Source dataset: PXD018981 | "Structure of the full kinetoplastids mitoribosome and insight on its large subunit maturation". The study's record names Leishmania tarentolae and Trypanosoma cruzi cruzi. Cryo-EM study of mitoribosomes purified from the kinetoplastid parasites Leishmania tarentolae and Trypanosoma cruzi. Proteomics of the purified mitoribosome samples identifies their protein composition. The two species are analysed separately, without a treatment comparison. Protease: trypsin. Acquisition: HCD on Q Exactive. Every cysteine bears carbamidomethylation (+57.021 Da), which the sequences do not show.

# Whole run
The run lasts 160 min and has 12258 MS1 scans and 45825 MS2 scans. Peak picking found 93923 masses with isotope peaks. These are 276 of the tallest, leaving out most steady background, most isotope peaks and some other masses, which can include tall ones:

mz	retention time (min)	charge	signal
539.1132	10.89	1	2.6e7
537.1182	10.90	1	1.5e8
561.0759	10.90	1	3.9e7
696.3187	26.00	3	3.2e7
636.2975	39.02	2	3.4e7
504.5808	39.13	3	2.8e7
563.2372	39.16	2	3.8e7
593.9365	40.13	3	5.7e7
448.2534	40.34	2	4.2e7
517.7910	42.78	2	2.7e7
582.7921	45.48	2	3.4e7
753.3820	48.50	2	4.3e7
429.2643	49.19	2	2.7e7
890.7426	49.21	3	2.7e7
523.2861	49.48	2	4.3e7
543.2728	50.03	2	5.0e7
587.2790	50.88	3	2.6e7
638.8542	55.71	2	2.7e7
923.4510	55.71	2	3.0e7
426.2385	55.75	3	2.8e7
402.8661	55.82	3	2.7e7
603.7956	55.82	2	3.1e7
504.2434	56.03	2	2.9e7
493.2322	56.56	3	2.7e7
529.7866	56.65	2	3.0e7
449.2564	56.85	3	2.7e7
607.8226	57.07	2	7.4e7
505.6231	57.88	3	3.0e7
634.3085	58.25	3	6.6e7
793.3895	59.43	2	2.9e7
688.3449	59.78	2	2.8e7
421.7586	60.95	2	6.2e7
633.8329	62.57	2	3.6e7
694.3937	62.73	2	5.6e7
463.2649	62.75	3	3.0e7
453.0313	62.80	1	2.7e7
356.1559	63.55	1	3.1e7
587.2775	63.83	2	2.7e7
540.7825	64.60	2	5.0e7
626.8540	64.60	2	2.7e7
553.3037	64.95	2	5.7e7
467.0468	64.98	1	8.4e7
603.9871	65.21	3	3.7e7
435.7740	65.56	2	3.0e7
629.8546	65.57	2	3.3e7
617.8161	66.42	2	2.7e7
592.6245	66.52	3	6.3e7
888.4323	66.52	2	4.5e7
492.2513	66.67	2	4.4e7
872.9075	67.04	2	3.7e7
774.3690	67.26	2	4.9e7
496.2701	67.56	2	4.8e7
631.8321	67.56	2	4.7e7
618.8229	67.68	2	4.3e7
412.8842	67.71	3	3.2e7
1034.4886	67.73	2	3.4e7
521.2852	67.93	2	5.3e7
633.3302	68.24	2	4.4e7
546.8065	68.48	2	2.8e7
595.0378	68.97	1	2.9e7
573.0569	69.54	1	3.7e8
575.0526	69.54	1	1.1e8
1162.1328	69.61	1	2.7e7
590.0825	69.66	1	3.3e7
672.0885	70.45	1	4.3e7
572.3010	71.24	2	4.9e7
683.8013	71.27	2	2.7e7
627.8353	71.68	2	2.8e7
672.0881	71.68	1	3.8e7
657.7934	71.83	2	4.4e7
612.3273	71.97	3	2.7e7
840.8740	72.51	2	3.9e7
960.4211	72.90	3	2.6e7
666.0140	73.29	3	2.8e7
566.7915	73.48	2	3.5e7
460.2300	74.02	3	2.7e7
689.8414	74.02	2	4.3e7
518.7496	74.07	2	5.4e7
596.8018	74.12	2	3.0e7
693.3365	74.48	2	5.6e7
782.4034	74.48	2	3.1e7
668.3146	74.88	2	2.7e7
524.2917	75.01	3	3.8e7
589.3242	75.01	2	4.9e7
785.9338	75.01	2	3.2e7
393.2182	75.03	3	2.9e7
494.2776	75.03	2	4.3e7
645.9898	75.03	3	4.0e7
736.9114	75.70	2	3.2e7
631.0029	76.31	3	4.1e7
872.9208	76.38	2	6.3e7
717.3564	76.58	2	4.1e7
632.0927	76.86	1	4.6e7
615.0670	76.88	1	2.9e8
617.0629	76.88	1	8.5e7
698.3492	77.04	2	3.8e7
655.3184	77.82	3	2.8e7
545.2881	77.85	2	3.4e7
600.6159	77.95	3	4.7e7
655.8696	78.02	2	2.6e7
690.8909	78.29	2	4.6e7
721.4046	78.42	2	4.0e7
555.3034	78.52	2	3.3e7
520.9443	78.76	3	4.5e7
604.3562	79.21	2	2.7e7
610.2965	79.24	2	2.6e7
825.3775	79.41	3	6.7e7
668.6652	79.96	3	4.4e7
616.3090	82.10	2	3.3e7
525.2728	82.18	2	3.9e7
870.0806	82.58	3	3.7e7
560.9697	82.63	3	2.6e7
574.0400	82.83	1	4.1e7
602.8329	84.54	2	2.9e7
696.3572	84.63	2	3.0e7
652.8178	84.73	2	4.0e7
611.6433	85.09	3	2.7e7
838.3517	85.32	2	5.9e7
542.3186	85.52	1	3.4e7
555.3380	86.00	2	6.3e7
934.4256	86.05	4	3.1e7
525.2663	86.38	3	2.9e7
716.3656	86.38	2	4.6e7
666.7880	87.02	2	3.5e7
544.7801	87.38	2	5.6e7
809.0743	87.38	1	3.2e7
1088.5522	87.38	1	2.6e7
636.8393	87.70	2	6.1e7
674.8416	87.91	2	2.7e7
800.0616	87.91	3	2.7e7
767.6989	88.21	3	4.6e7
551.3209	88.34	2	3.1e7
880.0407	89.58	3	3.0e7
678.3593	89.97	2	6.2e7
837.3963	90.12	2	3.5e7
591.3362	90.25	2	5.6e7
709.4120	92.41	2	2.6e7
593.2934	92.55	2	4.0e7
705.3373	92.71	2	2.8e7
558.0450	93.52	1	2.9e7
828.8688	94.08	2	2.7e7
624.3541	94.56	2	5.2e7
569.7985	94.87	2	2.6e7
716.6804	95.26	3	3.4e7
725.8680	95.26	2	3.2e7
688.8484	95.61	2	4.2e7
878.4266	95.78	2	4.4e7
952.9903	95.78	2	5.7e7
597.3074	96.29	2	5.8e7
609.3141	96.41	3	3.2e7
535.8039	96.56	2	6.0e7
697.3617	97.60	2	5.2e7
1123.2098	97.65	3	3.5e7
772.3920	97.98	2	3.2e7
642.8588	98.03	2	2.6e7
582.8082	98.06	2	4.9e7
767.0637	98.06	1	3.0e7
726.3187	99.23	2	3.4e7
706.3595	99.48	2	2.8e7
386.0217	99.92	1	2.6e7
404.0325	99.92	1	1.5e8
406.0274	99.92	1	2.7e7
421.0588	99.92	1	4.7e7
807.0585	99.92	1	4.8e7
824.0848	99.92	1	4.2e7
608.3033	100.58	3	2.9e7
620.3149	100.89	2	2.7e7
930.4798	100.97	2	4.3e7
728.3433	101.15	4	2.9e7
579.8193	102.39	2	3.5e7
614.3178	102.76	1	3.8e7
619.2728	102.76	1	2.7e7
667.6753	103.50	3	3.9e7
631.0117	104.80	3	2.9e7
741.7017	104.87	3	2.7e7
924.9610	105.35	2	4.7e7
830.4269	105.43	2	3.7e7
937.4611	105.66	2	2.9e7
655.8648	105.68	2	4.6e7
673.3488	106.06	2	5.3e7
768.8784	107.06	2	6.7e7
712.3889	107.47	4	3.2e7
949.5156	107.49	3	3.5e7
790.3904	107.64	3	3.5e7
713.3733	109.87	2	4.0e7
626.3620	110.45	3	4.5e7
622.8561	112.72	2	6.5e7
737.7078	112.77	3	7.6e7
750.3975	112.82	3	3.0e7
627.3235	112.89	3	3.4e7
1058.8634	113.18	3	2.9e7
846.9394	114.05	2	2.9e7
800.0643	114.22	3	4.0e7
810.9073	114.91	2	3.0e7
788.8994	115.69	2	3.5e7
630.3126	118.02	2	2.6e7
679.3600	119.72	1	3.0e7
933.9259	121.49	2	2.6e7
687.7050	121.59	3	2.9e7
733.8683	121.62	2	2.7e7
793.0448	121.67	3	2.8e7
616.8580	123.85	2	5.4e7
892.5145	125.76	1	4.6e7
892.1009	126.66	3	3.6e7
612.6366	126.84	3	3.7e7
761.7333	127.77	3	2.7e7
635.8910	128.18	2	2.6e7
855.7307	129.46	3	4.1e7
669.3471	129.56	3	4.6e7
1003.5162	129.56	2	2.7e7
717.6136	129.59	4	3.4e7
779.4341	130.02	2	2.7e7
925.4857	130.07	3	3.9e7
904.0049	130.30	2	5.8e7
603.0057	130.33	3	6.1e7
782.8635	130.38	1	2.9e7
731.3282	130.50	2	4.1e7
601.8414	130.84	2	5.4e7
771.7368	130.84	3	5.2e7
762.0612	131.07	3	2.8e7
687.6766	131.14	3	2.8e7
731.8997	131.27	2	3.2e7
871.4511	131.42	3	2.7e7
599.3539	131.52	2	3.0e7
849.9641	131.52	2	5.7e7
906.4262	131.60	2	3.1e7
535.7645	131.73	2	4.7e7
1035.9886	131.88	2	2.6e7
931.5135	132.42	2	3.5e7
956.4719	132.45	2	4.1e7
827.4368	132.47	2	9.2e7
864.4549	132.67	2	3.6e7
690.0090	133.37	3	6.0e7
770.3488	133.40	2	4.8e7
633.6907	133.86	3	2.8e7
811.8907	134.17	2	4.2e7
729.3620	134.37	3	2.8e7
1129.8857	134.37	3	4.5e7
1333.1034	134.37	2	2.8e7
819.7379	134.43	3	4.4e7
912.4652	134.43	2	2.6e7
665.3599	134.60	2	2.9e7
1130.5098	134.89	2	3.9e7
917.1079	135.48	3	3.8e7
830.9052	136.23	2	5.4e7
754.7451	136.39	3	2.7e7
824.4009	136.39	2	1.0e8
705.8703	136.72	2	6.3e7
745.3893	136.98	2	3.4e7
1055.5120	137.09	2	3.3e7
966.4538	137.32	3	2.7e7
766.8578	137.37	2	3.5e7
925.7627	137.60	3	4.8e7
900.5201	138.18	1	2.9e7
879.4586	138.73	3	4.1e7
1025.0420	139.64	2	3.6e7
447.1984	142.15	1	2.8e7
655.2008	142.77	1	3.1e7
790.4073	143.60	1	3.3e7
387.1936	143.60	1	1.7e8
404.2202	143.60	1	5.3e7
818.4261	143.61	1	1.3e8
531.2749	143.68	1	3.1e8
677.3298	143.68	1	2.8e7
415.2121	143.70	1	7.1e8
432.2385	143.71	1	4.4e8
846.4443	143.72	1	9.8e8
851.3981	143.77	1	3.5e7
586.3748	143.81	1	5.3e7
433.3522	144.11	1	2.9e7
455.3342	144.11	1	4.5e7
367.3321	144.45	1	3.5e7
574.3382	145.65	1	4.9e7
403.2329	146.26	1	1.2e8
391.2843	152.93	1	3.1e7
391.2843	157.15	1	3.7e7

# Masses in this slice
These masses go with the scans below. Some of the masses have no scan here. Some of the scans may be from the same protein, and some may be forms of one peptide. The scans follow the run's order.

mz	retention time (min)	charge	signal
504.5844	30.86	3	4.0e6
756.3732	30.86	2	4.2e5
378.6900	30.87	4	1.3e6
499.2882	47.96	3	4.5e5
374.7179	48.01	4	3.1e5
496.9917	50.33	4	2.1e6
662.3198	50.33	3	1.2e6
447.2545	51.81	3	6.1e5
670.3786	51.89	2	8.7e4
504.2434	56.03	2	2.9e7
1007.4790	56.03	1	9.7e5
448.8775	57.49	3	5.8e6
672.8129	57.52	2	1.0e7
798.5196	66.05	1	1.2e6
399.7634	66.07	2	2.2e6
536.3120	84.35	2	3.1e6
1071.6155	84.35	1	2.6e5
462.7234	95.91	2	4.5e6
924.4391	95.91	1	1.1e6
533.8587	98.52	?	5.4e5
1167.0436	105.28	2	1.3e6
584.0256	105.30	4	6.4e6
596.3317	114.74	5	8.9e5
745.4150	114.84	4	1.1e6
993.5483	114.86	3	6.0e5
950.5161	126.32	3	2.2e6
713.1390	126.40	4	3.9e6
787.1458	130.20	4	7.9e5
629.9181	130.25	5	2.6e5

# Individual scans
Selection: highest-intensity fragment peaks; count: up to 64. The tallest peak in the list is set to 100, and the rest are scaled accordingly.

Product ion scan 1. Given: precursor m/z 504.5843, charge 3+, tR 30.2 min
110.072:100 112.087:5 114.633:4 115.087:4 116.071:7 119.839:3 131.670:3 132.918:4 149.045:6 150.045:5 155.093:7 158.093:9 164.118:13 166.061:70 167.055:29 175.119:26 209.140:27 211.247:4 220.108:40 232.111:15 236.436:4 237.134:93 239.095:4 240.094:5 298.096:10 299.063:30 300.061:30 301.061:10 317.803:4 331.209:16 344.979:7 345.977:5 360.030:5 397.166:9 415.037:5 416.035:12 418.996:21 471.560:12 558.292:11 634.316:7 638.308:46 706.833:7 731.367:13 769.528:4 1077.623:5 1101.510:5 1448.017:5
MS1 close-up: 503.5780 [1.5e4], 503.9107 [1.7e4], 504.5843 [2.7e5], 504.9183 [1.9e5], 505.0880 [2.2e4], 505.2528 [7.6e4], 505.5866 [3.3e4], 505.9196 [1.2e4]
Fragment matches: 175.119 -> y1 +R | 331.209 -> y3 +GV | 634.316 -> y6 +SSE | 731.367 -> y7 +P | 558.292 -> y10++ +VER | 638.308 -> y11++ +C | 706.833 -> y12++ +H | 471.560 -> y12+++ | 237.134 -> b2 +VH | 397.166 -> b3 +C | 158.093 -> y1-NH3 | 209.140 -> a2 | 298.096 -> internal HC | 110.072 -> immonium H | 112.087 -> immonium R-NH3
ID: VHCVERPSSEGVR
Assignment confidence: 0.99

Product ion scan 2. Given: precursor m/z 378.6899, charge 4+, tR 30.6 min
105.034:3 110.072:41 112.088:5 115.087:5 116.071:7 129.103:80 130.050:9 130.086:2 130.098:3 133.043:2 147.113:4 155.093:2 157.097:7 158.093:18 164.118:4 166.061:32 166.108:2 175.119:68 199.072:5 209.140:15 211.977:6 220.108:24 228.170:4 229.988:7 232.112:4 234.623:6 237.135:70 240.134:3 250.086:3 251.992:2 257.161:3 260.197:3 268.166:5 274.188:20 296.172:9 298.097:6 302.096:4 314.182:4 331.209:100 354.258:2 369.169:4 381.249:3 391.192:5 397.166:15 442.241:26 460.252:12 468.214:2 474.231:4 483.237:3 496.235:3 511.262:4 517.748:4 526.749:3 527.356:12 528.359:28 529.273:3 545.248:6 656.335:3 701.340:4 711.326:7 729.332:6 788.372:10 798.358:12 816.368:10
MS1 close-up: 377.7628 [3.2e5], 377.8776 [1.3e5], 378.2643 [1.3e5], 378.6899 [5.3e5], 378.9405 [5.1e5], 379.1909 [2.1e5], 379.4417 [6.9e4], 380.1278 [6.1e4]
The same neutral mass as scan 1, at another charge and at about the same time. The peaks in common include that scan's b2, b3, y1 and y3.
Fragment matches: 175.119 -> y1 +R | 274.188 -> y2 +V | 331.209 -> y3 +G | 166.108 -> y3++ | 460.252 -> y4 +E | 237.135 -> b2 +VH | 397.166 -> b3 +C | 496.235 -> b4 +V | 391.192 -> b6++ +ER | 483.237 -> b8++ +PS | 526.749 -> b9++ +S | 158.093 -> y1-NH3 | 257.161 -> y2-NH3 | 314.182 -> y3-NH3 | 442.241 -> y4-H2O | 529.273 -> y5-H2O | 474.231 -> b8-H2O++ | 517.748 -> b9-H2O++ | 209.140 -> a2 | 369.169 -> a3 | 129.103 -> internal GV-CO | 157.097 -> internal GV | 298.097 -> internal HC | 545.248 -> internal CVER | 110.072 -> immonium H | 112.088 -> immonium R-NH3 | 133.043 -> immonium C(cam)
ID: VHCVERPSSEGVR
Assignment confidence: 0.99

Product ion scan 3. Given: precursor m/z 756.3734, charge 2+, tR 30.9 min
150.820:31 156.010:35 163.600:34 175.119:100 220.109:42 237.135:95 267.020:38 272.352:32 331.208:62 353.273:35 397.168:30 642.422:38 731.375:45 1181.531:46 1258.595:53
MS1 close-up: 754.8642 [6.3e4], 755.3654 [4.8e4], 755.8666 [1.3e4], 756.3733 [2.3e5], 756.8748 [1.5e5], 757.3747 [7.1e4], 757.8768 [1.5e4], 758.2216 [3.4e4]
Same neutral mass as scan 1, at another charge. The peaks in common include that scan's b2, b3, y1, y3 and y7.
Fragment matches: 175.119 -> y1 +R | 331.208 -> y3 +GV | 731.375 -> y7 | 237.135 -> b2 +VH | 397.168 -> b3 +C | 1181.531 -> b10 | 1258.595 -> y11-NH3
ID: VHCVERPSSEGVR
Assignment confidence: 0.90

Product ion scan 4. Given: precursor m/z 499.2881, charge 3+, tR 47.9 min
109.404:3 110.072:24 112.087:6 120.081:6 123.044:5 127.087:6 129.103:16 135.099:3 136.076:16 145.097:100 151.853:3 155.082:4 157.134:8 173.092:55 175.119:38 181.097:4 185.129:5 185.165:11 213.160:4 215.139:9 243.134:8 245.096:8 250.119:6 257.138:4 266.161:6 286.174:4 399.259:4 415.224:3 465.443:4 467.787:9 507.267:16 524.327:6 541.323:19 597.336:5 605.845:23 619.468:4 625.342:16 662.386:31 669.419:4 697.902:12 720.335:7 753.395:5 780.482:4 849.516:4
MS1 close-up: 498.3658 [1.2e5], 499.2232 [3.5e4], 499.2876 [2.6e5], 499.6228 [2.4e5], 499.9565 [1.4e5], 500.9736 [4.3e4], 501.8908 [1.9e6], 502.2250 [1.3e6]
Fragment matches: 175.119 -> y1 +R | 669.419 -> y5 | 399.259 -> y6++ +K | 467.787 -> y7++ +H | 541.323 -> y8++ +F | 605.845 -> y9++ +E | 662.386 -> y10++ +L | 697.902 -> y11++ +A | 173.092 -> b2 +TA | 286.174 -> b3 +L | 415.224 -> b4 +E | 524.327 -> y4-NH3 | 780.482 -> y6-NH3 | 597.336 -> y9-NH3++ | 155.082 -> b2-H2O | 145.097 -> a2 | 157.134 -> internal AL-CO | 185.129 -> internal AL | 215.139 -> internal LE-CO | 243.134 -> internal LE | 266.161 -> internal HK | 110.072 -> immonium H | 112.087 -> immonium R-NH3 | 120.081 -> immonium F
ID: TALEFHKQPLRR
Assignment confidence: 0.99

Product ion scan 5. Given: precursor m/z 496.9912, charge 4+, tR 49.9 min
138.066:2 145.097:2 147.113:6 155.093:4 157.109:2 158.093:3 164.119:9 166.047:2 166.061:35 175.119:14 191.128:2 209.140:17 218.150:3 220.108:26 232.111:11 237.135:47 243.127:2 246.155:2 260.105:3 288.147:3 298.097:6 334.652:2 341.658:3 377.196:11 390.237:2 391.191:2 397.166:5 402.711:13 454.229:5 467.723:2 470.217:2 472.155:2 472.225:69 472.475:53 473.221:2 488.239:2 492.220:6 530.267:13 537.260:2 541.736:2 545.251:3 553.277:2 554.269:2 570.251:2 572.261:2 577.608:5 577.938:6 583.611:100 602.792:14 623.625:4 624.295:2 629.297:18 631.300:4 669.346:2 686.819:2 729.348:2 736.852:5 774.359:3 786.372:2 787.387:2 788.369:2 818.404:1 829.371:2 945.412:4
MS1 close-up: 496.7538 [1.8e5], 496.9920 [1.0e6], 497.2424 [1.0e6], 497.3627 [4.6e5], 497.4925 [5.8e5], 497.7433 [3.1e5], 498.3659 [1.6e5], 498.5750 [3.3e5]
Compared with scan 3, this peptide measures about 473.20 Da heavier. Recurring here: scan 3's b2, b3 and y1.
Fragment matches: 175.119 -> y1 +R | 246.155 -> y2 +A | 377.196 -> y3 +M | 492.220 -> y4 +D | 402.711 -> y7++ +GVR | 554.269 -> y10++ +SSE | 602.792 -> y11++ +P | 454.229 -> y12+++ +R | 530.267 -> y14+++ +VE | 583.611 -> y15+++ +C | 629.297 -> y16+++ +H | 472.225 -> y16++++ | 237.135 -> b2 +VH | 397.166 -> b3 +C | 391.191 -> b6++ +VER | 157.109 -> y1-H2O | 158.093 -> y1-NH3 | 631.300 -> y5-NH3 | 787.387 -> y7-NH3 | 736.852 -> y13-NH3++ | 209.140 -> a2 | 232.111 -> internal CV-CO | 260.105 -> internal CV | 298.097 -> internal HC | 545.251 -> internal CVER | 472.475 -> y16++++ M+1
ID: VHCVERPSSEGVRDMAR
Assignment confidence: 0.99

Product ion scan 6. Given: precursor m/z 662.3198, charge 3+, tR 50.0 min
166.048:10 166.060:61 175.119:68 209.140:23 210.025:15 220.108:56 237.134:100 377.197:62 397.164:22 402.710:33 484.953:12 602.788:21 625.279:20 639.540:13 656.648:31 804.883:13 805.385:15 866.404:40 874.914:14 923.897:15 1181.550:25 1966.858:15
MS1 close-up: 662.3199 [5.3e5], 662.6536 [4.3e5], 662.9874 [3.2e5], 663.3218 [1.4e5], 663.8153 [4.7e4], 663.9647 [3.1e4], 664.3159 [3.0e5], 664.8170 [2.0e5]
Same neutral mass as scan 5, in a different charge state and at about the same time. Shared peaks include scan 5's b2, b3, y1, y3, y7++ and y11++.
Fragment matches: 175.119 -> y1 +R | 377.197 -> y3 +MA | 402.710 -> y7++ | 602.788 -> y11++ | 874.914 -> y15++ | 237.134 -> b2 +VH | 397.164 -> b3 +C | 625.279 -> b5 +VE | 1181.550 -> b10 | 804.883 -> b14++ | 866.404 -> y15-NH3++ | 209.140 -> a2 | 656.648 -> precursor-NH3+++ | 805.385 -> b14++ M+1
ID: VHCVERPSSEGVRDMAR
Assignment confidence: 0.90

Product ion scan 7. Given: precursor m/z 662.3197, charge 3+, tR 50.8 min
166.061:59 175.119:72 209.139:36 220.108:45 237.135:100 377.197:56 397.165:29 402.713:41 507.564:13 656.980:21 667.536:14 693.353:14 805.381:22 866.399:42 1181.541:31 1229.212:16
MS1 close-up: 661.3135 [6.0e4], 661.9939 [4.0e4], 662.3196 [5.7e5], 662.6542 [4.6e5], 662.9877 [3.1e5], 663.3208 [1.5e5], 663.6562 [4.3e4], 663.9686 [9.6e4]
The same precursor as scan 6. Recurring here: that scan's b2, b3, b10, y1, y3 and y7++.
Fragment matches: 175.119 -> y1 +R | 377.197 -> y3 +MA | 402.713 -> y7++ | 237.135 -> b2 +VH | 397.165 -> b3 +C | 1181.541 -> b10 | 866.399 -> y15-NH3++ | 209.139 -> a2
ID: VHCVERPSSEGVRDMAR
Assignment confidence: 0.90

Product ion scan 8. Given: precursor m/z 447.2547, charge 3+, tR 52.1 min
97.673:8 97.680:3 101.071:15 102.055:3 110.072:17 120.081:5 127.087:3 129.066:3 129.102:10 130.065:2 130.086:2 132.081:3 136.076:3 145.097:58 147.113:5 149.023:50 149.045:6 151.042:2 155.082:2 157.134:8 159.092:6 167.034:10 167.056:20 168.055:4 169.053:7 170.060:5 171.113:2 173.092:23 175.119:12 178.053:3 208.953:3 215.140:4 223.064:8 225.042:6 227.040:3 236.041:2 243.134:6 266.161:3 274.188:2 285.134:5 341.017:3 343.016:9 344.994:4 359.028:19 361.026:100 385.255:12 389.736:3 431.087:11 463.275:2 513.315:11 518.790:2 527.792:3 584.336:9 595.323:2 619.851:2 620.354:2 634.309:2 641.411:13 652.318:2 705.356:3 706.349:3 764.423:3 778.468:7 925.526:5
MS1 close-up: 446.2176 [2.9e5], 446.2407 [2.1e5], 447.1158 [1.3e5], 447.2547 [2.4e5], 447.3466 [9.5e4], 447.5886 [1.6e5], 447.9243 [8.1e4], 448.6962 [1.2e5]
Against scan 4, this peptide measures about 156.10 Da lighter. The peaks in common include that scan's b2 and y1. Moved by the same mass, divided by the ion's charge: scan 4's y5 to 513.315 (y4 here), y7++ to 389.736 (y6++ here), y8++ to 463.275 (y7++ here), y9++ to 527.792 (y8++ here), y10++ to 584.336 (y9++ here).
Fragment matches: 175.119 -> y1 +R | 385.255 -> y3 +PL | 513.315 -> y4 +Q | 641.411 -> y5 +K | 778.468 -> y6 +H | 389.736 -> y6++ | 925.526 -> y7 +F | 463.275 -> y7++ | 527.792 -> y8++ +E | 584.336 -> y9++ +L | 619.851 -> y10++ +A | 173.092 -> b2 +TA | 518.790 -> y8-H2O++ | 155.082 -> b2-H2O | 145.097 -> a2 | 101.071 -> immonium Q | 102.055 -> immonium E | 110.072 -> immonium H | 120.081 -> immonium F | 620.354 -> y10++ M+1
ID: TALEFHKQPLR
Assignment confidence: 0.99

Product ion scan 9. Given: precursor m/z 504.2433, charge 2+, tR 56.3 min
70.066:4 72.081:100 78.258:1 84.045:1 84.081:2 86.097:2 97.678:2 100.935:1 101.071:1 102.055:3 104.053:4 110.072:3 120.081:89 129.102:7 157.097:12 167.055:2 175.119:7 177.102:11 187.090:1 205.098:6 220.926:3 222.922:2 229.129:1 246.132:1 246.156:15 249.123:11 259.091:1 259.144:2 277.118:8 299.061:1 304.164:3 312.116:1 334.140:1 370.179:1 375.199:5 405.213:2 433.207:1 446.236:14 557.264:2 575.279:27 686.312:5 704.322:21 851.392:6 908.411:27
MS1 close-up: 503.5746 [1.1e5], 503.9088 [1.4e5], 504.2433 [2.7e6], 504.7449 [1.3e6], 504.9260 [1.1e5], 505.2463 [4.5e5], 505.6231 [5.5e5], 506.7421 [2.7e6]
Fragment matches: 175.119 -> y1 +R | 246.156 -> y2 +A | 375.199 -> y3 +E | 446.236 -> y4 +A | 575.279 -> y5 +E | 704.322 -> y6 +E | 851.392 -> y7 +F | 908.411 -> y8 +G | 157.097 -> b2 +VG | 304.164 -> b3 +F | 433.207 -> b4 +E | 229.129 -> y2-NH3 | 557.264 -> y5-H2O | 686.312 -> y6-H2O | 129.102 -> a2 | 405.213 -> a4 | 177.102 -> internal GF-CO | 205.098 -> internal GF | 249.123 -> internal FE-CO | 259.091 -> internal EE | 277.118 -> internal FE | 334.140 -> internal GFE | 72.081 -> immonium V | 84.045 -> immonium E-H2O | 102.055 -> immonium E | 120.081 -> immonium F
ID: VGFEEAEAR
Assignment confidence: 0.99

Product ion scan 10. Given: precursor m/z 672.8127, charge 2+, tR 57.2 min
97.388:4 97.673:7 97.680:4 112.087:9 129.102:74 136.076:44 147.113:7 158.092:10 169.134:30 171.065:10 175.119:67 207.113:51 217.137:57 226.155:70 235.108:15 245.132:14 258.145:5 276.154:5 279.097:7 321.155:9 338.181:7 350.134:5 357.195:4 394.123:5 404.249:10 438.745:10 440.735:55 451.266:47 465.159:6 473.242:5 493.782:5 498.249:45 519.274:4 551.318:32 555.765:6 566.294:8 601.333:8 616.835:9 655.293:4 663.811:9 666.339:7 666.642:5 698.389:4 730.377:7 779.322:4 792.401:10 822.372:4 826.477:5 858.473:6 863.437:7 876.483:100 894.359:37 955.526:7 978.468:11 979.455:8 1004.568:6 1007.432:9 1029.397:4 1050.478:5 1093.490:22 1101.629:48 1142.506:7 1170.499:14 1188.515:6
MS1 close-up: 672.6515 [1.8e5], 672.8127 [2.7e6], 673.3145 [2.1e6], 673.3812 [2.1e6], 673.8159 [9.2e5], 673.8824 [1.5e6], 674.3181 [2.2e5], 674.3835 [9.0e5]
Fragment matches: 175.119 -> y1 +R | 338.181 -> y2 +Y | 451.266 -> y3 +I | 566.294 -> y4 +D | 440.735 -> y7++ +ASR | 498.249 -> y8++ +D | 555.765 -> y9++ +D | 235.108 -> b2 +AY | 350.134 -> b3 +D | 465.159 -> b4 +D | 894.359 -> b8 | 1170.499 -> b10 +IY | 158.092 -> y1-NH3 | 321.155 -> y2-NH3 | 792.401 -> y6-NH3 | 863.437 -> y7-NH3 | 978.468 -> y8-NH3 | 1093.490 -> y9-NH3 | 207.113 -> a2 | 1142.506 -> a10 | 663.811 -> precursor-H2O++ | 279.097 -> internal YD | 394.123 -> internal YDD | 112.087 -> immonium R-NH3 | 136.076 -> immonium Y
ID: AYDDASRDIYR
Assignment confidence: 0.99
Further peaks fit a co-eluting peptide: IMPKPIFDKEK (2+), giving 147.113 -> y1 | 245.132 -> b2 | 276.154 -> y2 | 404.249 -> y3 | 519.274 -> y4 | 876.483 -> y7 | 1101.629 -> y9

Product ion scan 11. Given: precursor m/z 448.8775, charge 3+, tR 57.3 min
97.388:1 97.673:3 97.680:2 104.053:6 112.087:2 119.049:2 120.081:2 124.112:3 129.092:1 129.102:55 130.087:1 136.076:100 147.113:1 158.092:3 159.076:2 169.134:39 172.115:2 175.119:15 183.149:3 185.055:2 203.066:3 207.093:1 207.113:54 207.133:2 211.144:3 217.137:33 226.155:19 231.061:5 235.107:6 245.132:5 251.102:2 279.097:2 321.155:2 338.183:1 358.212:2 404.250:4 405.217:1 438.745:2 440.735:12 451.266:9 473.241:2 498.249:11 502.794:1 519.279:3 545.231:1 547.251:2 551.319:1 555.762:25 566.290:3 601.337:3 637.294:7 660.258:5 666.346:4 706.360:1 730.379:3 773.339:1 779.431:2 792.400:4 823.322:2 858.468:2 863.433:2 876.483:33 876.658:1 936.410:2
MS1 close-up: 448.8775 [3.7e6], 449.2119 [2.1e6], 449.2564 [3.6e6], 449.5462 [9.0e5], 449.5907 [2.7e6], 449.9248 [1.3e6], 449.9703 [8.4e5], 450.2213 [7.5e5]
Same neutral mass as scan 10, in a different charge state and at about the same time. The peaks in common include that scan's b2, y1, y2, y3, y4, y7++, y8++ and y9++.
Fragment matches: 175.119 -> y1 +R | 338.183 -> y2 +Y | 451.266 -> y3 +I | 566.290 -> y4 +D | 405.217 -> y6++ +SR | 440.735 -> y7++ +A | 498.249 -> y8++ +D | 555.762 -> y9++ +D | 637.294 -> y10++ +Y | 235.107 -> b2 +AY | 158.092 -> y1-NH3 | 321.155 -> y2-NH3 | 792.400 -> y6-NH3 | 863.433 -> y7-NH3 | 547.251 -> y9-NH3++ | 207.113 -> a2 | 159.076 -> internal AS | 203.066 -> internal DD-CO | 231.061 -> internal DD | 251.102 -> internal YD-CO | 279.097 -> internal YD | 112.087 -> immonium R-NH3 | 136.076 -> immonium Y
ID: AYDDASRDIYR
Assignment confidence: 0.99
Further peaks fit a co-eluting peptide: IMPKPIFDKEK (3+), giving 147.113 -> y1 | 245.132 -> b2 | 404.250 -> y3 | 519.279 -> y4 | 666.346 -> y5 | 779.431 -> y6 | 876.483 -> y7

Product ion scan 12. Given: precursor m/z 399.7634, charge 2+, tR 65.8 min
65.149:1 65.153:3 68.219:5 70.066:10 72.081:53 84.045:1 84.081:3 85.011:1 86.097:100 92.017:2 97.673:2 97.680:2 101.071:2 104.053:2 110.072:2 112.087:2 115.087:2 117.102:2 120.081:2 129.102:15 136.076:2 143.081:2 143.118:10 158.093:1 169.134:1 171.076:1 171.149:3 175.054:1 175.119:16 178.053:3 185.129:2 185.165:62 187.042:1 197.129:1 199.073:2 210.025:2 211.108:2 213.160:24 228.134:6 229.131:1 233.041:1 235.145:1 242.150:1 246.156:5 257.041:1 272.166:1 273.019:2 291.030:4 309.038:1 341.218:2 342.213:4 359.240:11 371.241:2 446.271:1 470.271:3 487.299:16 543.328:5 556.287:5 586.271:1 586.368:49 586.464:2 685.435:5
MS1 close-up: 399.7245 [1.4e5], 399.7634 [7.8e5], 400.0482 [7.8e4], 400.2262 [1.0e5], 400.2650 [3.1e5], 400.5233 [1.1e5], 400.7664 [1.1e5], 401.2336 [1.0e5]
Fragment matches: 175.119 -> y1 +R | 246.156 -> y2 +A | 359.240 -> y3 +L | 487.299 -> y4 +Q | 586.368 -> y5 +V | 685.435 -> y6 +V | 213.160 -> b2 +LV | 158.093 -> y1-NH3 | 229.131 -> y2-NH3 | 342.213 -> y3-NH3 | 470.271 -> y4-NH3 | 185.165 -> a2 | 185.129 -> internal LA | 228.134 -> internal VQ | 242.150 -> internal QL | 341.218 -> internal VQL | 72.081 -> immonium V | 84.045 -> immonium Q-NH3 | 86.097 -> immonium L/I | 101.071 -> immonium Q | 112.087 -> immonium R-NH3
ID: LVVQLAR
Assignment confidence: 0.99

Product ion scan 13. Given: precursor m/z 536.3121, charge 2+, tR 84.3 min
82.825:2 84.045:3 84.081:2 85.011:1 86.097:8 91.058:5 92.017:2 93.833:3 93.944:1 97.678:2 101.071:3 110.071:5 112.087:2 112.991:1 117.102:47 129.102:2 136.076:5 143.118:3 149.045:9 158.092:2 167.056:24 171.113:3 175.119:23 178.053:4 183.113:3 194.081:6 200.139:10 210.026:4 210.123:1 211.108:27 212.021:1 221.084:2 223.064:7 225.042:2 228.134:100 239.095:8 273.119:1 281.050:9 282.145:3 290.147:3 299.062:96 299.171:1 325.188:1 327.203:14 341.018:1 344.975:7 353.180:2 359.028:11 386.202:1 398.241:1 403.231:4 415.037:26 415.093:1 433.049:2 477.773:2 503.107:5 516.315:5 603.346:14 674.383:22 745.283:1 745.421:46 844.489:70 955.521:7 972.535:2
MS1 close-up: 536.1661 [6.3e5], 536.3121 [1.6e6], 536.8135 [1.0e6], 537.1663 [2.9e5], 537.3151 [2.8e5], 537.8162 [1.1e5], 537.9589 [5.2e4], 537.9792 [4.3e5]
Fragment matches: 175.119 -> y1 +R | 290.147 -> y2 +D | 403.231 -> y3 +L | 516.315 -> y4 +L | 603.346 -> y5 +S | 674.383 -> y6 +A | 745.421 -> y7 +A | 844.489 -> y8 +V | 228.134 -> b2 +VQ | 327.203 -> b3 +V | 398.241 -> b4 +A | 158.092 -> y1-NH3 | 273.119 -> y2-NH3 | 386.202 -> y3-NH3 | 955.521 -> y9-NH3 | 477.773 -> y9-H2O++ | 210.123 -> b2-H2O | 211.108 -> b2-NH3 | 200.139 -> a2 | 143.118 -> internal VA-CO | 171.113 -> internal VA | 299.171 -> internal QVA | 84.045 -> immonium Q-NH3 | 86.097 -> immonium L/I | 101.071 -> immonium Q | 112.087 -> immonium R-NH3
ID: VQVAASLLDR
Assignment confidence: 0.99

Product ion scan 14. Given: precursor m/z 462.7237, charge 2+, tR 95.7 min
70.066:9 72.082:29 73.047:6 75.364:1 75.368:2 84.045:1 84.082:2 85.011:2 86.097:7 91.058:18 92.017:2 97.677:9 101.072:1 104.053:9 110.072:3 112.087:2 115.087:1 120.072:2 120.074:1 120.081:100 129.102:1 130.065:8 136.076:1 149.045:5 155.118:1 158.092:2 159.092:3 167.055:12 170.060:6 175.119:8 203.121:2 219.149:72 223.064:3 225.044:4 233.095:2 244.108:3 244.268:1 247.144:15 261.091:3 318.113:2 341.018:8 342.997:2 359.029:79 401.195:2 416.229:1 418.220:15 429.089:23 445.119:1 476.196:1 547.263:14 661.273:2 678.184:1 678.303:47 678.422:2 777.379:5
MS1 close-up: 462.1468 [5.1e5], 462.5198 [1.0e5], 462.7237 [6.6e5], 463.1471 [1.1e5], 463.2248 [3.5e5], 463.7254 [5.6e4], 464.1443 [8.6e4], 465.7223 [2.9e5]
Fragment matches: 175.119 -> y1 +R | 418.220 -> y3 +GW | 547.263 -> y4 +E | 678.303 -> y5 +M | 777.379 -> y6 +V | 247.144 -> b2 +FV | 158.092 -> y1-NH3 | 401.195 -> y3-NH3 | 661.273 -> y5-NH3 | 219.149 -> a2 | 233.095 -> internal ME-CO | 244.108 -> internal GW | 261.091 -> internal ME | 318.113 -> internal MEG | 72.082 -> immonium V | 84.045 -> immonium E-H2O | 104.053 -> immonium M | 112.087 -> immonium R-NH3 | 120.081 -> immonium F | 159.092 -> immonium W
ID: FVMEGWR
Assignment confidence: 0.99

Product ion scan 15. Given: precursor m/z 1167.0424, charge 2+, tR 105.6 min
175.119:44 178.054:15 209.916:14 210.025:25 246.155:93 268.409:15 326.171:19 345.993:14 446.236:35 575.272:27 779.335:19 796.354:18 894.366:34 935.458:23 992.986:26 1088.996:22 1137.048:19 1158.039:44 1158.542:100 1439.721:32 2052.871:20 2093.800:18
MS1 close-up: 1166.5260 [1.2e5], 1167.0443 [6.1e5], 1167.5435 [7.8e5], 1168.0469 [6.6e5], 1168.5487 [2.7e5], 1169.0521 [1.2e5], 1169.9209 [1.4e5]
Compared with scan 10, the neutral mass is about 988.46 Da heavier. The peaks in common include that scan's b8 and y1. Moved by the same mass: that scan's y3 to 1439.721 (y12 here).
Fragment matches: 175.119 -> y1 +R | 246.155 -> y2 +A | 446.236 -> y4 +AE | 575.272 -> y5 +E | 1439.721 -> y12 | 779.335 -> b7 | 894.366 -> b8 +D | 1158.039 -> precursor-H2O++ | 1158.542 -> precursor-NH3++
ID: AYDDASRDIYRVGFEEAEAR
Assignment confidence: 0.90

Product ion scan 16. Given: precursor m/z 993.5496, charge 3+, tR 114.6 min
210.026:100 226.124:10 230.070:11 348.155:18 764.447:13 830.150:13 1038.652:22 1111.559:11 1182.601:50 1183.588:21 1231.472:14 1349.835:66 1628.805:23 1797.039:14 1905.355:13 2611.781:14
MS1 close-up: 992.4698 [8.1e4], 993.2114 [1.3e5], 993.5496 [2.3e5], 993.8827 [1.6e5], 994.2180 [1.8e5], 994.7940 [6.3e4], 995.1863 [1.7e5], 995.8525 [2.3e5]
Fragment matches: 1038.652 -> y9 | 1349.835 -> y12 +PTL | 1111.559 -> b11 | 1182.601 -> b12 +A | 1628.805 -> b16 | 348.155 -> internal PSY
ID: SSARPVEGVNNAPSYVPTLPHFVALVKK picked at isotope +1
Assignment confidence: 0.60

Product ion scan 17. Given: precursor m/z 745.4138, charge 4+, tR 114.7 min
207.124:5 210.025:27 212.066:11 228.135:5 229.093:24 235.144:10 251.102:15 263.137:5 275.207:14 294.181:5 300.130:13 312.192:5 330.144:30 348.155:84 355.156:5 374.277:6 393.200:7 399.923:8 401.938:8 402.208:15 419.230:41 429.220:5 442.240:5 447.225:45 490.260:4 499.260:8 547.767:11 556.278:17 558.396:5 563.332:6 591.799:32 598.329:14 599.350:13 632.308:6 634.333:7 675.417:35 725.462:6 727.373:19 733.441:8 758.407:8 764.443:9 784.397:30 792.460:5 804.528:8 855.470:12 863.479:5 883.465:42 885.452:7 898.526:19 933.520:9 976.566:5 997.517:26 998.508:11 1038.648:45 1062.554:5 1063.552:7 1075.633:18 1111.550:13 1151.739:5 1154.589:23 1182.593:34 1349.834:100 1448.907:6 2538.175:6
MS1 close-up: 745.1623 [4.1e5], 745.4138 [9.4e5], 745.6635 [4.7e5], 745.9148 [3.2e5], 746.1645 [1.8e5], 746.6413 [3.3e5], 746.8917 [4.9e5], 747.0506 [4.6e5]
Fragment matches: 275.207 -> y2 +KK | 374.277 -> y3 +V | 558.396 -> y5 +AL | 804.528 -> y7 +FV | 1038.648 -> y9 +PH | 1151.739 -> y10 +L | 1349.834 -> y12 +PT | 675.417 -> y12++ | 1448.907 -> y13 +V | 898.526 -> y16++ +PSY | 599.350 -> y16+++ | 402.208 -> b4 | 499.260 -> b5 +P | 598.329 -> b6 +V | 727.373 -> b7 +E | 784.397 -> b8 +G | 883.465 -> b9 +V | 442.240 -> b9++ | 997.517 -> b10 +N | 1111.550 -> b11 +N | 556.278 -> b11++ | 1182.593 -> b12 +A | 591.799 -> b12++ | 490.260 -> b10-H2O++ | 547.767 -> b11-NH3++ | 855.470 -> a9 | 1154.589 -> a12 | 229.093 -> internal NN | 235.144 -> internal YV-CO | 251.102 -> internal SY | 263.137 -> internal YV | 294.181 -> internal PTL-H2O | 300.130 -> internal NNA | 312.192 -> internal PTL | 330.144 -> internal PSY-H2O | 348.155 -> internal PSY | 447.225 -> internal PSYV
ID: SSARPVEGVNNAPSYVPTLPHFVALVKK picked at isotope +1
Assignment confidence: 0.99

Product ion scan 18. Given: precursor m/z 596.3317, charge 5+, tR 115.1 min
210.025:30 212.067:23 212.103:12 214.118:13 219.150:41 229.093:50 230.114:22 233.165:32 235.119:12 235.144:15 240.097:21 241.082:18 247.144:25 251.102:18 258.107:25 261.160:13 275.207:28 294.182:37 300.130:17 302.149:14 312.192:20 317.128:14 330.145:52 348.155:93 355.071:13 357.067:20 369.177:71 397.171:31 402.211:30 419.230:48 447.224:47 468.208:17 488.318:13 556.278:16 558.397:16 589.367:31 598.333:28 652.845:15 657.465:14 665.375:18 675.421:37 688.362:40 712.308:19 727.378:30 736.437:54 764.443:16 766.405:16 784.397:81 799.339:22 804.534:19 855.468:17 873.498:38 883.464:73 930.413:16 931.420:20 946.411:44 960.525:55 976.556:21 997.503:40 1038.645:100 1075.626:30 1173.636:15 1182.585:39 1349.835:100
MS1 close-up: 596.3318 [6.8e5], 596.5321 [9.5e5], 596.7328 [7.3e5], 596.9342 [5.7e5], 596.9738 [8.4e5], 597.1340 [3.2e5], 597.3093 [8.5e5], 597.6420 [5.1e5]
Fragment matches: 275.207 -> y2 +KK | 558.397 -> y5 +ALV | 657.465 -> y6 +V | 804.534 -> y7 +F | 1038.645 -> y9 +PH | 1349.835 -> y12 +PTL | 675.421 -> y12++ | 402.211 -> b4 | 598.333 -> b6 +PV | 727.378 -> b7 +E | 784.397 -> b8 +G | 883.464 -> b9 +V | 997.503 -> b10 +N | 556.278 -> b11++ +N | 1182.585 -> b12 +A | 855.468 -> a9 | 294.182 -> internal PTL-H2O | 300.130 -> internal NNA | 312.192 -> internal PTL | 330.145 -> internal PSY-H2O | 348.155 -> internal PSY | 447.224 -> internal PSYV | 665.375 -> internal PHFVAL
ID: SSARPVEGVNNAPSYVPTLPHFVALVKK
Assignment confidence: 0.99

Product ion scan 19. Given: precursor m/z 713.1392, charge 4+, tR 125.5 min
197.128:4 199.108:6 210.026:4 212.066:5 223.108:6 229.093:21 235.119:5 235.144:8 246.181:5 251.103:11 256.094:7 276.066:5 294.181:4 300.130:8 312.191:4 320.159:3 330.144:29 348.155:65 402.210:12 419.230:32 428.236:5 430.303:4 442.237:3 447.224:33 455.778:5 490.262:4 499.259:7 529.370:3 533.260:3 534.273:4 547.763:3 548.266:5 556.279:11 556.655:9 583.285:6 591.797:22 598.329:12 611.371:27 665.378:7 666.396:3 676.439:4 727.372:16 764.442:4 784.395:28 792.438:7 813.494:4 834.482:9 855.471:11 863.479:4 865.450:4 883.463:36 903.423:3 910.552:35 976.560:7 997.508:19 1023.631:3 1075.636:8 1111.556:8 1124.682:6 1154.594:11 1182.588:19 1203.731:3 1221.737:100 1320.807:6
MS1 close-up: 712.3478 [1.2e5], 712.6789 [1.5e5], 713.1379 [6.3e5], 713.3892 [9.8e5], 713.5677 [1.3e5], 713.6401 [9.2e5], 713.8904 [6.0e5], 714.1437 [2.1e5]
Compared with scan 18, the neutral mass is about 128.09 Da lighter. Shared peaks include scan 18's b4, b6, b7, b8, b9, b10, b11++ and b12. Shifted by that mass: that scan's y5 to 430.303 (y4 here), y6 to 529.370 (y5 here), y7 to 676.439 (y6 here), y9 to 910.552 (y8 here), y12 to 1221.737 (y11 here).
Fragment matches: 246.181 -> y2 +VK | 430.303 -> y4 +AL | 529.370 -> y5 +V | 676.439 -> y6 +F | 813.494 -> y7 +H | 910.552 -> y8 +P | 455.778 -> y8++ | 1023.631 -> y9 +L | 1124.682 -> y10 +T | 1221.737 -> y11 +P | 611.371 -> y11++ | 1320.807 -> y12 +V | 834.482 -> y15++ +PSY | 556.655 -> y15+++ | 402.210 -> b4 | 499.259 -> b5 +P | 598.329 -> b6 +V | 727.372 -> b7 +E | 784.395 -> b8 +G | 883.463 -> b9 +V | 442.237 -> b9++ | 997.508 -> b10 +N | 1111.556 -> b11 +N | 556.279 -> b11++ | 1182.588 -> b12 +A | 591.797 -> b12++ | 1203.731 -> y11-H2O | 865.450 -> b9-H2O | 547.763 -> b11-NH3++ | 583.285 -> b12-NH3++ | 855.471 -> a9 | 1154.594 -> a12 | 197.128 -> internal PV | 199.108 -> internal PT | 223.108 -> internal SY-CO | 229.093 -> internal NN | 235.119 -> internal PH | 251.103 -> internal SY | 294.181 -> internal PTL-H2O | 300.130 -> internal NNA | 312.191 -> internal PTL | 330.144 -> internal PSY-H2O | 348.155 -> internal PSY | 447.224 -> internal PSYV | 665.378 -> internal PHFVAL
ID: SSARPVEGVNNAPSYVPTLPHFVALVK
Assignment confidence: 0.99

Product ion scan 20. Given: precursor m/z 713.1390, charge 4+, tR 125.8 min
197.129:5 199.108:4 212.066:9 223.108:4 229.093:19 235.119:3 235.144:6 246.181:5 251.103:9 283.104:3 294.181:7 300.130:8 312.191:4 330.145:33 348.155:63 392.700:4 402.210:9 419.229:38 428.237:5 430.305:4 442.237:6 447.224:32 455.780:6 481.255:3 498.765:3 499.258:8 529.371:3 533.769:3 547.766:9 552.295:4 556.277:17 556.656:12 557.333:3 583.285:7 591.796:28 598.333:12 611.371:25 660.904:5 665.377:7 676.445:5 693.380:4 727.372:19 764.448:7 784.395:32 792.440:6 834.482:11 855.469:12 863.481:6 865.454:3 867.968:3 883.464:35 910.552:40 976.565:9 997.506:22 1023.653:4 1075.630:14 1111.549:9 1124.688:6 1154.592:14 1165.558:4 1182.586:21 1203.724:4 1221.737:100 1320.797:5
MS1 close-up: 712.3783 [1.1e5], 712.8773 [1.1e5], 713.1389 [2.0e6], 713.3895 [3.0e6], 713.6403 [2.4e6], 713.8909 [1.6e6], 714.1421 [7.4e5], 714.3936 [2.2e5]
Same precursor as scan 19 and at about the same time. Shared peaks include that scan's y8, y8++, y10, y11, y11++, y12, y15++ and y15+++.
Fragment matches: 246.181 -> y2 +VK | 430.305 -> y4 +AL | 529.371 -> y5 +V | 676.445 -> y6 +F | 910.552 -> y8 +PH | 455.780 -> y8++ | 1124.688 -> y10 +TL | 1221.737 -> y11 +P | 611.371 -> y11++ | 1320.797 -> y12 +V | 660.904 -> y12++ | 834.482 -> y15++ +PSY | 556.656 -> y15+++ | 402.210 -> b4 | 499.258 -> b5 +P | 598.333 -> b6 +V | 727.372 -> b7 +E | 784.395 -> b8 +G | 392.700 -> b8++ | 883.464 -> b9 +V | 442.237 -> b9++ | 997.506 -> b10 +N | 1111.549 -> b11 +N | 556.277 -> b11++ | 1182.586 -> b12 +A | 591.796 -> b12++ | 1203.724 -> y11-H2O | 481.255 -> b5-H2O | 865.454 -> b9-H2O | 547.766 -> b11-NH3++ | 1165.558 -> b12-NH3 | 583.285 -> b12-NH3++ | 855.469 -> a9 | 1154.592 -> a12 | 197.129 -> internal PV | 199.108 -> internal PT | 223.108 -> internal SY-CO | 229.093 -> internal NN | 235.119 -> internal PH | 251.103 -> internal SY | 294.181 -> internal PTL-H2O | 300.130 -> internal NNA | 312.191 -> internal PTL | 330.145 -> internal PSY-H2O | 348.155 -> internal PSY | 447.224 -> internal PSYV | 552.295 -> internal PHFVA | 665.377 -> internal PHFVAL
ID: SSARPVEGVNNAPSYVPTLPHFVALVK
Assignment confidence: 0.99

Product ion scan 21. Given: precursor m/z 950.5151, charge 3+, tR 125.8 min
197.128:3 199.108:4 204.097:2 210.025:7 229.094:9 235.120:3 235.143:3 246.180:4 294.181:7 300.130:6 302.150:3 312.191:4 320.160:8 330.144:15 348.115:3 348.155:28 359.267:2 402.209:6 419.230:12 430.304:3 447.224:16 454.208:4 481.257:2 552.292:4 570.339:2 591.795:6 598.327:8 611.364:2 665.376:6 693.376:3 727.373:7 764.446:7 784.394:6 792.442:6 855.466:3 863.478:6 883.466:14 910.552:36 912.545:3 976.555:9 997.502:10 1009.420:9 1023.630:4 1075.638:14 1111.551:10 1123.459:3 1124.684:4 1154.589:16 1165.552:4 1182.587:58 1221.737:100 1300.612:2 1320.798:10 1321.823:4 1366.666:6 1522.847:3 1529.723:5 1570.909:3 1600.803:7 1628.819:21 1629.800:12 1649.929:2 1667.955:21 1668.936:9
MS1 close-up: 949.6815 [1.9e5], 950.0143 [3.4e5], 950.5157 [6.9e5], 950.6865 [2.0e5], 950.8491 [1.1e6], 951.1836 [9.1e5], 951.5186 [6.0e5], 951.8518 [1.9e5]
Same neutral mass as scan 20, in a different charge state and at about the same time. Shared peaks include that scan's b12++, y2, y4, y8, y10, y11, y11++ and y12.
Fragment matches: 246.180 -> y2 +VK | 359.267 -> y3 +L | 430.304 -> y4 +A | 910.552 -> y8 | 1023.630 -> y9 +L | 1124.684 -> y10 +T | 1221.737 -> y11 +P | 611.364 -> y11++ | 1320.798 -> y12 +V | 1570.909 -> y14 +SY | 1667.955 -> y15 +P | 402.209 -> b4 | 598.327 -> b6 +PV | 727.373 -> b7 +E | 784.394 -> b8 +G | 883.466 -> b9 +V | 997.502 -> b10 +N | 1111.551 -> b11 +N | 1182.587 -> b12 +A | 591.795 -> b12++ | 1366.666 -> b14 +PS | 1529.723 -> b15 +Y | 1628.819 -> b16 +V | 1649.929 -> y15-H2O | 481.257 -> b5-H2O | 1165.552 -> b12-NH3 | 570.339 -> a6 | 855.466 -> a9 | 1154.589 -> a12 | 1600.803 -> a16 | 197.128 -> internal PV | 199.108 -> internal PT | 229.094 -> internal NN | 235.120 -> internal PH | 294.181 -> internal PTL-H2O | 300.130 -> internal NNA | 312.191 -> internal PTL | 330.144 -> internal PSY-H2O | 348.155 -> internal PSY | 447.224 -> internal PSYV | 552.292 -> internal PHFVA | 665.376 -> internal PHFVAL | 693.376 -> internal PTLPHF
ID: SSARPVEGVNNAPSYVPTLPHFVALVK
Assignment confidence: 0.99

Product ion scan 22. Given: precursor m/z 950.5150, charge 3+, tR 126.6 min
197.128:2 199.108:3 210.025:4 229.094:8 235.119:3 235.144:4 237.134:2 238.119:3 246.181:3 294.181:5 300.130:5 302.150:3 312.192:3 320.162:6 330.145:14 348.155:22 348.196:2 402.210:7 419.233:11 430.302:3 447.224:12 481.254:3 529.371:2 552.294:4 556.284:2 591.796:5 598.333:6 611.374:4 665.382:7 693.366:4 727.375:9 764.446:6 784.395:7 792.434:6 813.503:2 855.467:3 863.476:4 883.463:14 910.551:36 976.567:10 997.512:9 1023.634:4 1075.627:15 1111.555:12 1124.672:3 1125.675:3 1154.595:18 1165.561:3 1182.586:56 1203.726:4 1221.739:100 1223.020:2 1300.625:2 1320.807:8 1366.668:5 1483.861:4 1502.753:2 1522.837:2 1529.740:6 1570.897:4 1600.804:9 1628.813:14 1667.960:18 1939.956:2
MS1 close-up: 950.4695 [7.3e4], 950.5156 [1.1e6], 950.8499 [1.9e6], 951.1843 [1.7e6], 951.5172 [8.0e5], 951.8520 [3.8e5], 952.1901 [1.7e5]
The same precursor as scan 21. Shared peaks include scan 21's y8, y9, y10, y11, y11++, y12, y14 and y15.
Fragment matches: 246.181 -> y2 +VK | 430.302 -> y4 +AL | 529.371 -> y5 +V | 813.503 -> y7 +HF | 910.551 -> y8 +P | 1023.634 -> y9 +L | 1124.672 -> y10 +T | 1221.739 -> y11 +P | 611.374 -> y11++ | 1320.807 -> y12 +V | 1483.861 -> y13 +Y | 1570.897 -> y14 +S | 1667.960 -> y15 +P | 402.210 -> b4 | 598.333 -> b6 +PV | 727.375 -> b7 +E | 784.395 -> b8 +G | 883.463 -> b9 +V | 997.512 -> b10 +N | 1111.555 -> b11 +N | 556.284 -> b11++ | 1182.586 -> b12 +A | 591.796 -> b12++ | 1366.668 -> b14 +PS | 1529.740 -> b15 +Y | 1628.813 -> b16 +V | 1203.726 -> y11-H2O | 481.254 -> b5-H2O | 1165.561 -> b12-NH3 | 855.467 -> a9 | 1154.595 -> a12 | 1600.804 -> a16 | 197.128 -> internal PV | 199.108 -> internal PT | 229.094 -> internal NN | 235.119 -> internal PH | 294.181 -> internal PTL-H2O | 300.130 -> internal NNA | 312.192 -> internal PTL | 330.145 -> internal PSY-H2O | 348.155 -> internal PSY | 447.224 -> internal PSYV | 552.294 -> internal PHFVA | 665.382 -> internal PHFVAL | 1125.675 -> y10 M+1
ID: SSARPVEGVNNAPSYVPTLPHFVALVK
Assignment confidence: 0.99

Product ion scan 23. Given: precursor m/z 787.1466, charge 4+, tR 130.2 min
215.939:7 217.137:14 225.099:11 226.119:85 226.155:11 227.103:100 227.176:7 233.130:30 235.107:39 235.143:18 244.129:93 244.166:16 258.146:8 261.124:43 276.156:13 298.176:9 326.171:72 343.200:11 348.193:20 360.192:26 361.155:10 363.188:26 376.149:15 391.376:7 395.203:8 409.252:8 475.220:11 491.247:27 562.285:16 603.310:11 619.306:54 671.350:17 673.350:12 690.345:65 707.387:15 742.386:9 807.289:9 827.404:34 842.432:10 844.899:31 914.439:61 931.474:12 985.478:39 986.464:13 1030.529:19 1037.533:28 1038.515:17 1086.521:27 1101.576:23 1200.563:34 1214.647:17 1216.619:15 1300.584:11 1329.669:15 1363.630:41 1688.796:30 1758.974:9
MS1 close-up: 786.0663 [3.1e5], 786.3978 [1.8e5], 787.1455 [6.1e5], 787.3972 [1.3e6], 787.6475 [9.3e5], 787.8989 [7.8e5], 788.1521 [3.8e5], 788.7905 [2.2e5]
Fragment matches: 276.156 -> y2 +EK | 363.188 -> y3 +S | 491.247 -> y5 +GA | 562.285 -> y6 +A | 619.306 -> y7 +G | 827.404 -> y9 +HA | 914.439 -> y10 +S | 985.478 -> y11 +A | 1086.521 -> y12 +T | 1200.563 -> y13 +N | 1363.630 -> y14 +Y | 1688.796 -> y17 +PEV | 844.899 -> y17++ | 244.129 -> b2 +KD | 603.310 -> b5 +PYV | 690.345 -> b6 +S | 1037.533 -> b9 +FLS | 1030.529 -> b18++ | 258.146 -> y2-H2O | 226.119 -> b2-H2O | 227.103 -> b2-NH3 | 225.099 -> internal SH | 233.130 -> internal PY-CO | 235.107 -> internal SF | 261.124 -> internal PY | 326.171 -> internal PEV | 348.193 -> internal SFL | 360.192 -> internal PYV | 376.149 -> internal DPY | 395.203 -> internal SHVA | 475.220 -> internal DPYV
ID: KDPYVSFLSHVALPEVYNTASHAGAGASEK
Assignment confidence: 0.99

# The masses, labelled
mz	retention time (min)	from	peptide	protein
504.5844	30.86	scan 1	VHCVERPSSEGVR	Mitochondrial RNA binding complex 1 subunit (A0A640KWS6)
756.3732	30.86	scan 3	VHCVERPSSEGVR	Mitochondrial RNA binding complex 1 subunit (A0A640KWS6)
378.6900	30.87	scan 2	VHCVERPSSEGVR	Mitochondrial RNA binding complex 1 subunit (A0A640KWS6)
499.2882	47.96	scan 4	TALEFHKQPLRR	Mitochondrial RNA binding complex 1 subunit (A0A640KWS6)
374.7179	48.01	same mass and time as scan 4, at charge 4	TALEFHKQPLRR	Mitochondrial RNA binding complex 1 subunit (A0A640KWS6)
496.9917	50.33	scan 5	VHCVERPSSEGVRDMAR	Mitochondrial RNA binding complex 1 subunit (A0A640KWS6)
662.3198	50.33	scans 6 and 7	VHCVERPSSEGVRDMAR	Mitochondrial RNA binding complex 1 subunit (A0A640KWS6)
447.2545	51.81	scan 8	TALEFHKQPLR	Mitochondrial RNA binding complex 1 subunit (A0A640KWS6)
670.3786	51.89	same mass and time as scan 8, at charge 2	TALEFHKQPLR	Mitochondrial RNA binding complex 1 subunit (A0A640KWS6)
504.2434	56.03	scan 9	VGFEEAEAR	Mitochondrial RNA binding complex 1 subunit (A0A640KWS6)
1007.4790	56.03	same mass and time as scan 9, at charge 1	VGFEEAEAR	Mitochondrial RNA binding complex 1 subunit (A0A640KWS6)
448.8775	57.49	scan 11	AYDDASRDIYR	Mitochondrial RNA binding complex 1 subunit (A0A640KWS6)
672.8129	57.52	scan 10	AYDDASRDIYR	Mitochondrial RNA binding complex 1 subunit (A0A640KWS6)
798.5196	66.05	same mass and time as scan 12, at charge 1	LVVQLAR	Mitochondrial RNA binding complex 1 subunit (A0A640KWS6)
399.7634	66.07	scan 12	LVVQLAR	Mitochondrial RNA binding complex 1 subunit (A0A640KWS6)
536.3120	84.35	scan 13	VQVAASLLDR	Mitochondrial RNA binding complex 1 subunit (A0A640KWS6)
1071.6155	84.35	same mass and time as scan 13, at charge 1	VQVAASLLDR	Mitochondrial RNA binding complex 1 subunit (A0A640KWS6)
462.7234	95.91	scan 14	FVMEGWR	Mitochondrial RNA binding complex 1 subunit (A0A640KWS6)
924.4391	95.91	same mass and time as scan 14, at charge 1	FVMEGWR	Mitochondrial RNA binding complex 1 subunit (A0A640KWS6)
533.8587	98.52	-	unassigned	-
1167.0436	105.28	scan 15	AYDDASRDIYRVGFEEAEAR	Mitochondrial RNA binding complex 1 subunit (A0A640KWS6)
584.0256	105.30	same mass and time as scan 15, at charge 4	AYDDASRDIYRVGFEEAEAR	Mitochondrial RNA binding complex 1 subunit (A0A640KWS6)
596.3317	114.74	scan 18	SSARPVEGVNNAPSYVPTLPHFVALVKK	Mitochondrial RNA binding complex 1 subunit (A0A640KWS6)
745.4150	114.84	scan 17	SSARPVEGVNNAPSYVPTLPHFVALVKK picked at isotope +1	Mitochondrial RNA binding complex 1 subunit (A0A640KWS6)
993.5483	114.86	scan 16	SSARPVEGVNNAPSYVPTLPHFVALVKK picked at isotope +1 (uncertain)	Mitochondrial RNA binding complex 1 subunit (A0A640KWS6), if the peptide is right
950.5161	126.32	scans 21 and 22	SSARPVEGVNNAPSYVPTLPHFVALVK	Mitochondrial RNA binding complex 1 subunit (A0A640KWS6)
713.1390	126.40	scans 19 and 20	SSARPVEGVNNAPSYVPTLPHFVALVK	Mitochondrial RNA binding complex 1 subunit (A0A640KWS6)
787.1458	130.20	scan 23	KDPYVSFLSHVALPEVYNTASHAGAGASEK	Mitochondrial RNA binding complex 1 subunit (A0A640KWS6)
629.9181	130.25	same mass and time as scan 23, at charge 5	KDPYVSFLSHVALPEVYNTASHAGAGASEK	Mitochondrial RNA binding complex 1 subunit (A0A640KWS6)

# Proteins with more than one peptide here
- Scans 1, 2, 3, 4, 5, 6, 7, 8, 9, 10, 11, 12, 13, 14, 15, 17, 18, 19, 20, 21, 22 and 23: 13 peptides of Mitochondrial RNA binding complex 1 subunit (LtaPh_3327400, A0A640KWS6). These scans cover residues 666-742, 748-754, 759-770 and 776-809 of its 845 residues. Scan 16 may belong here too.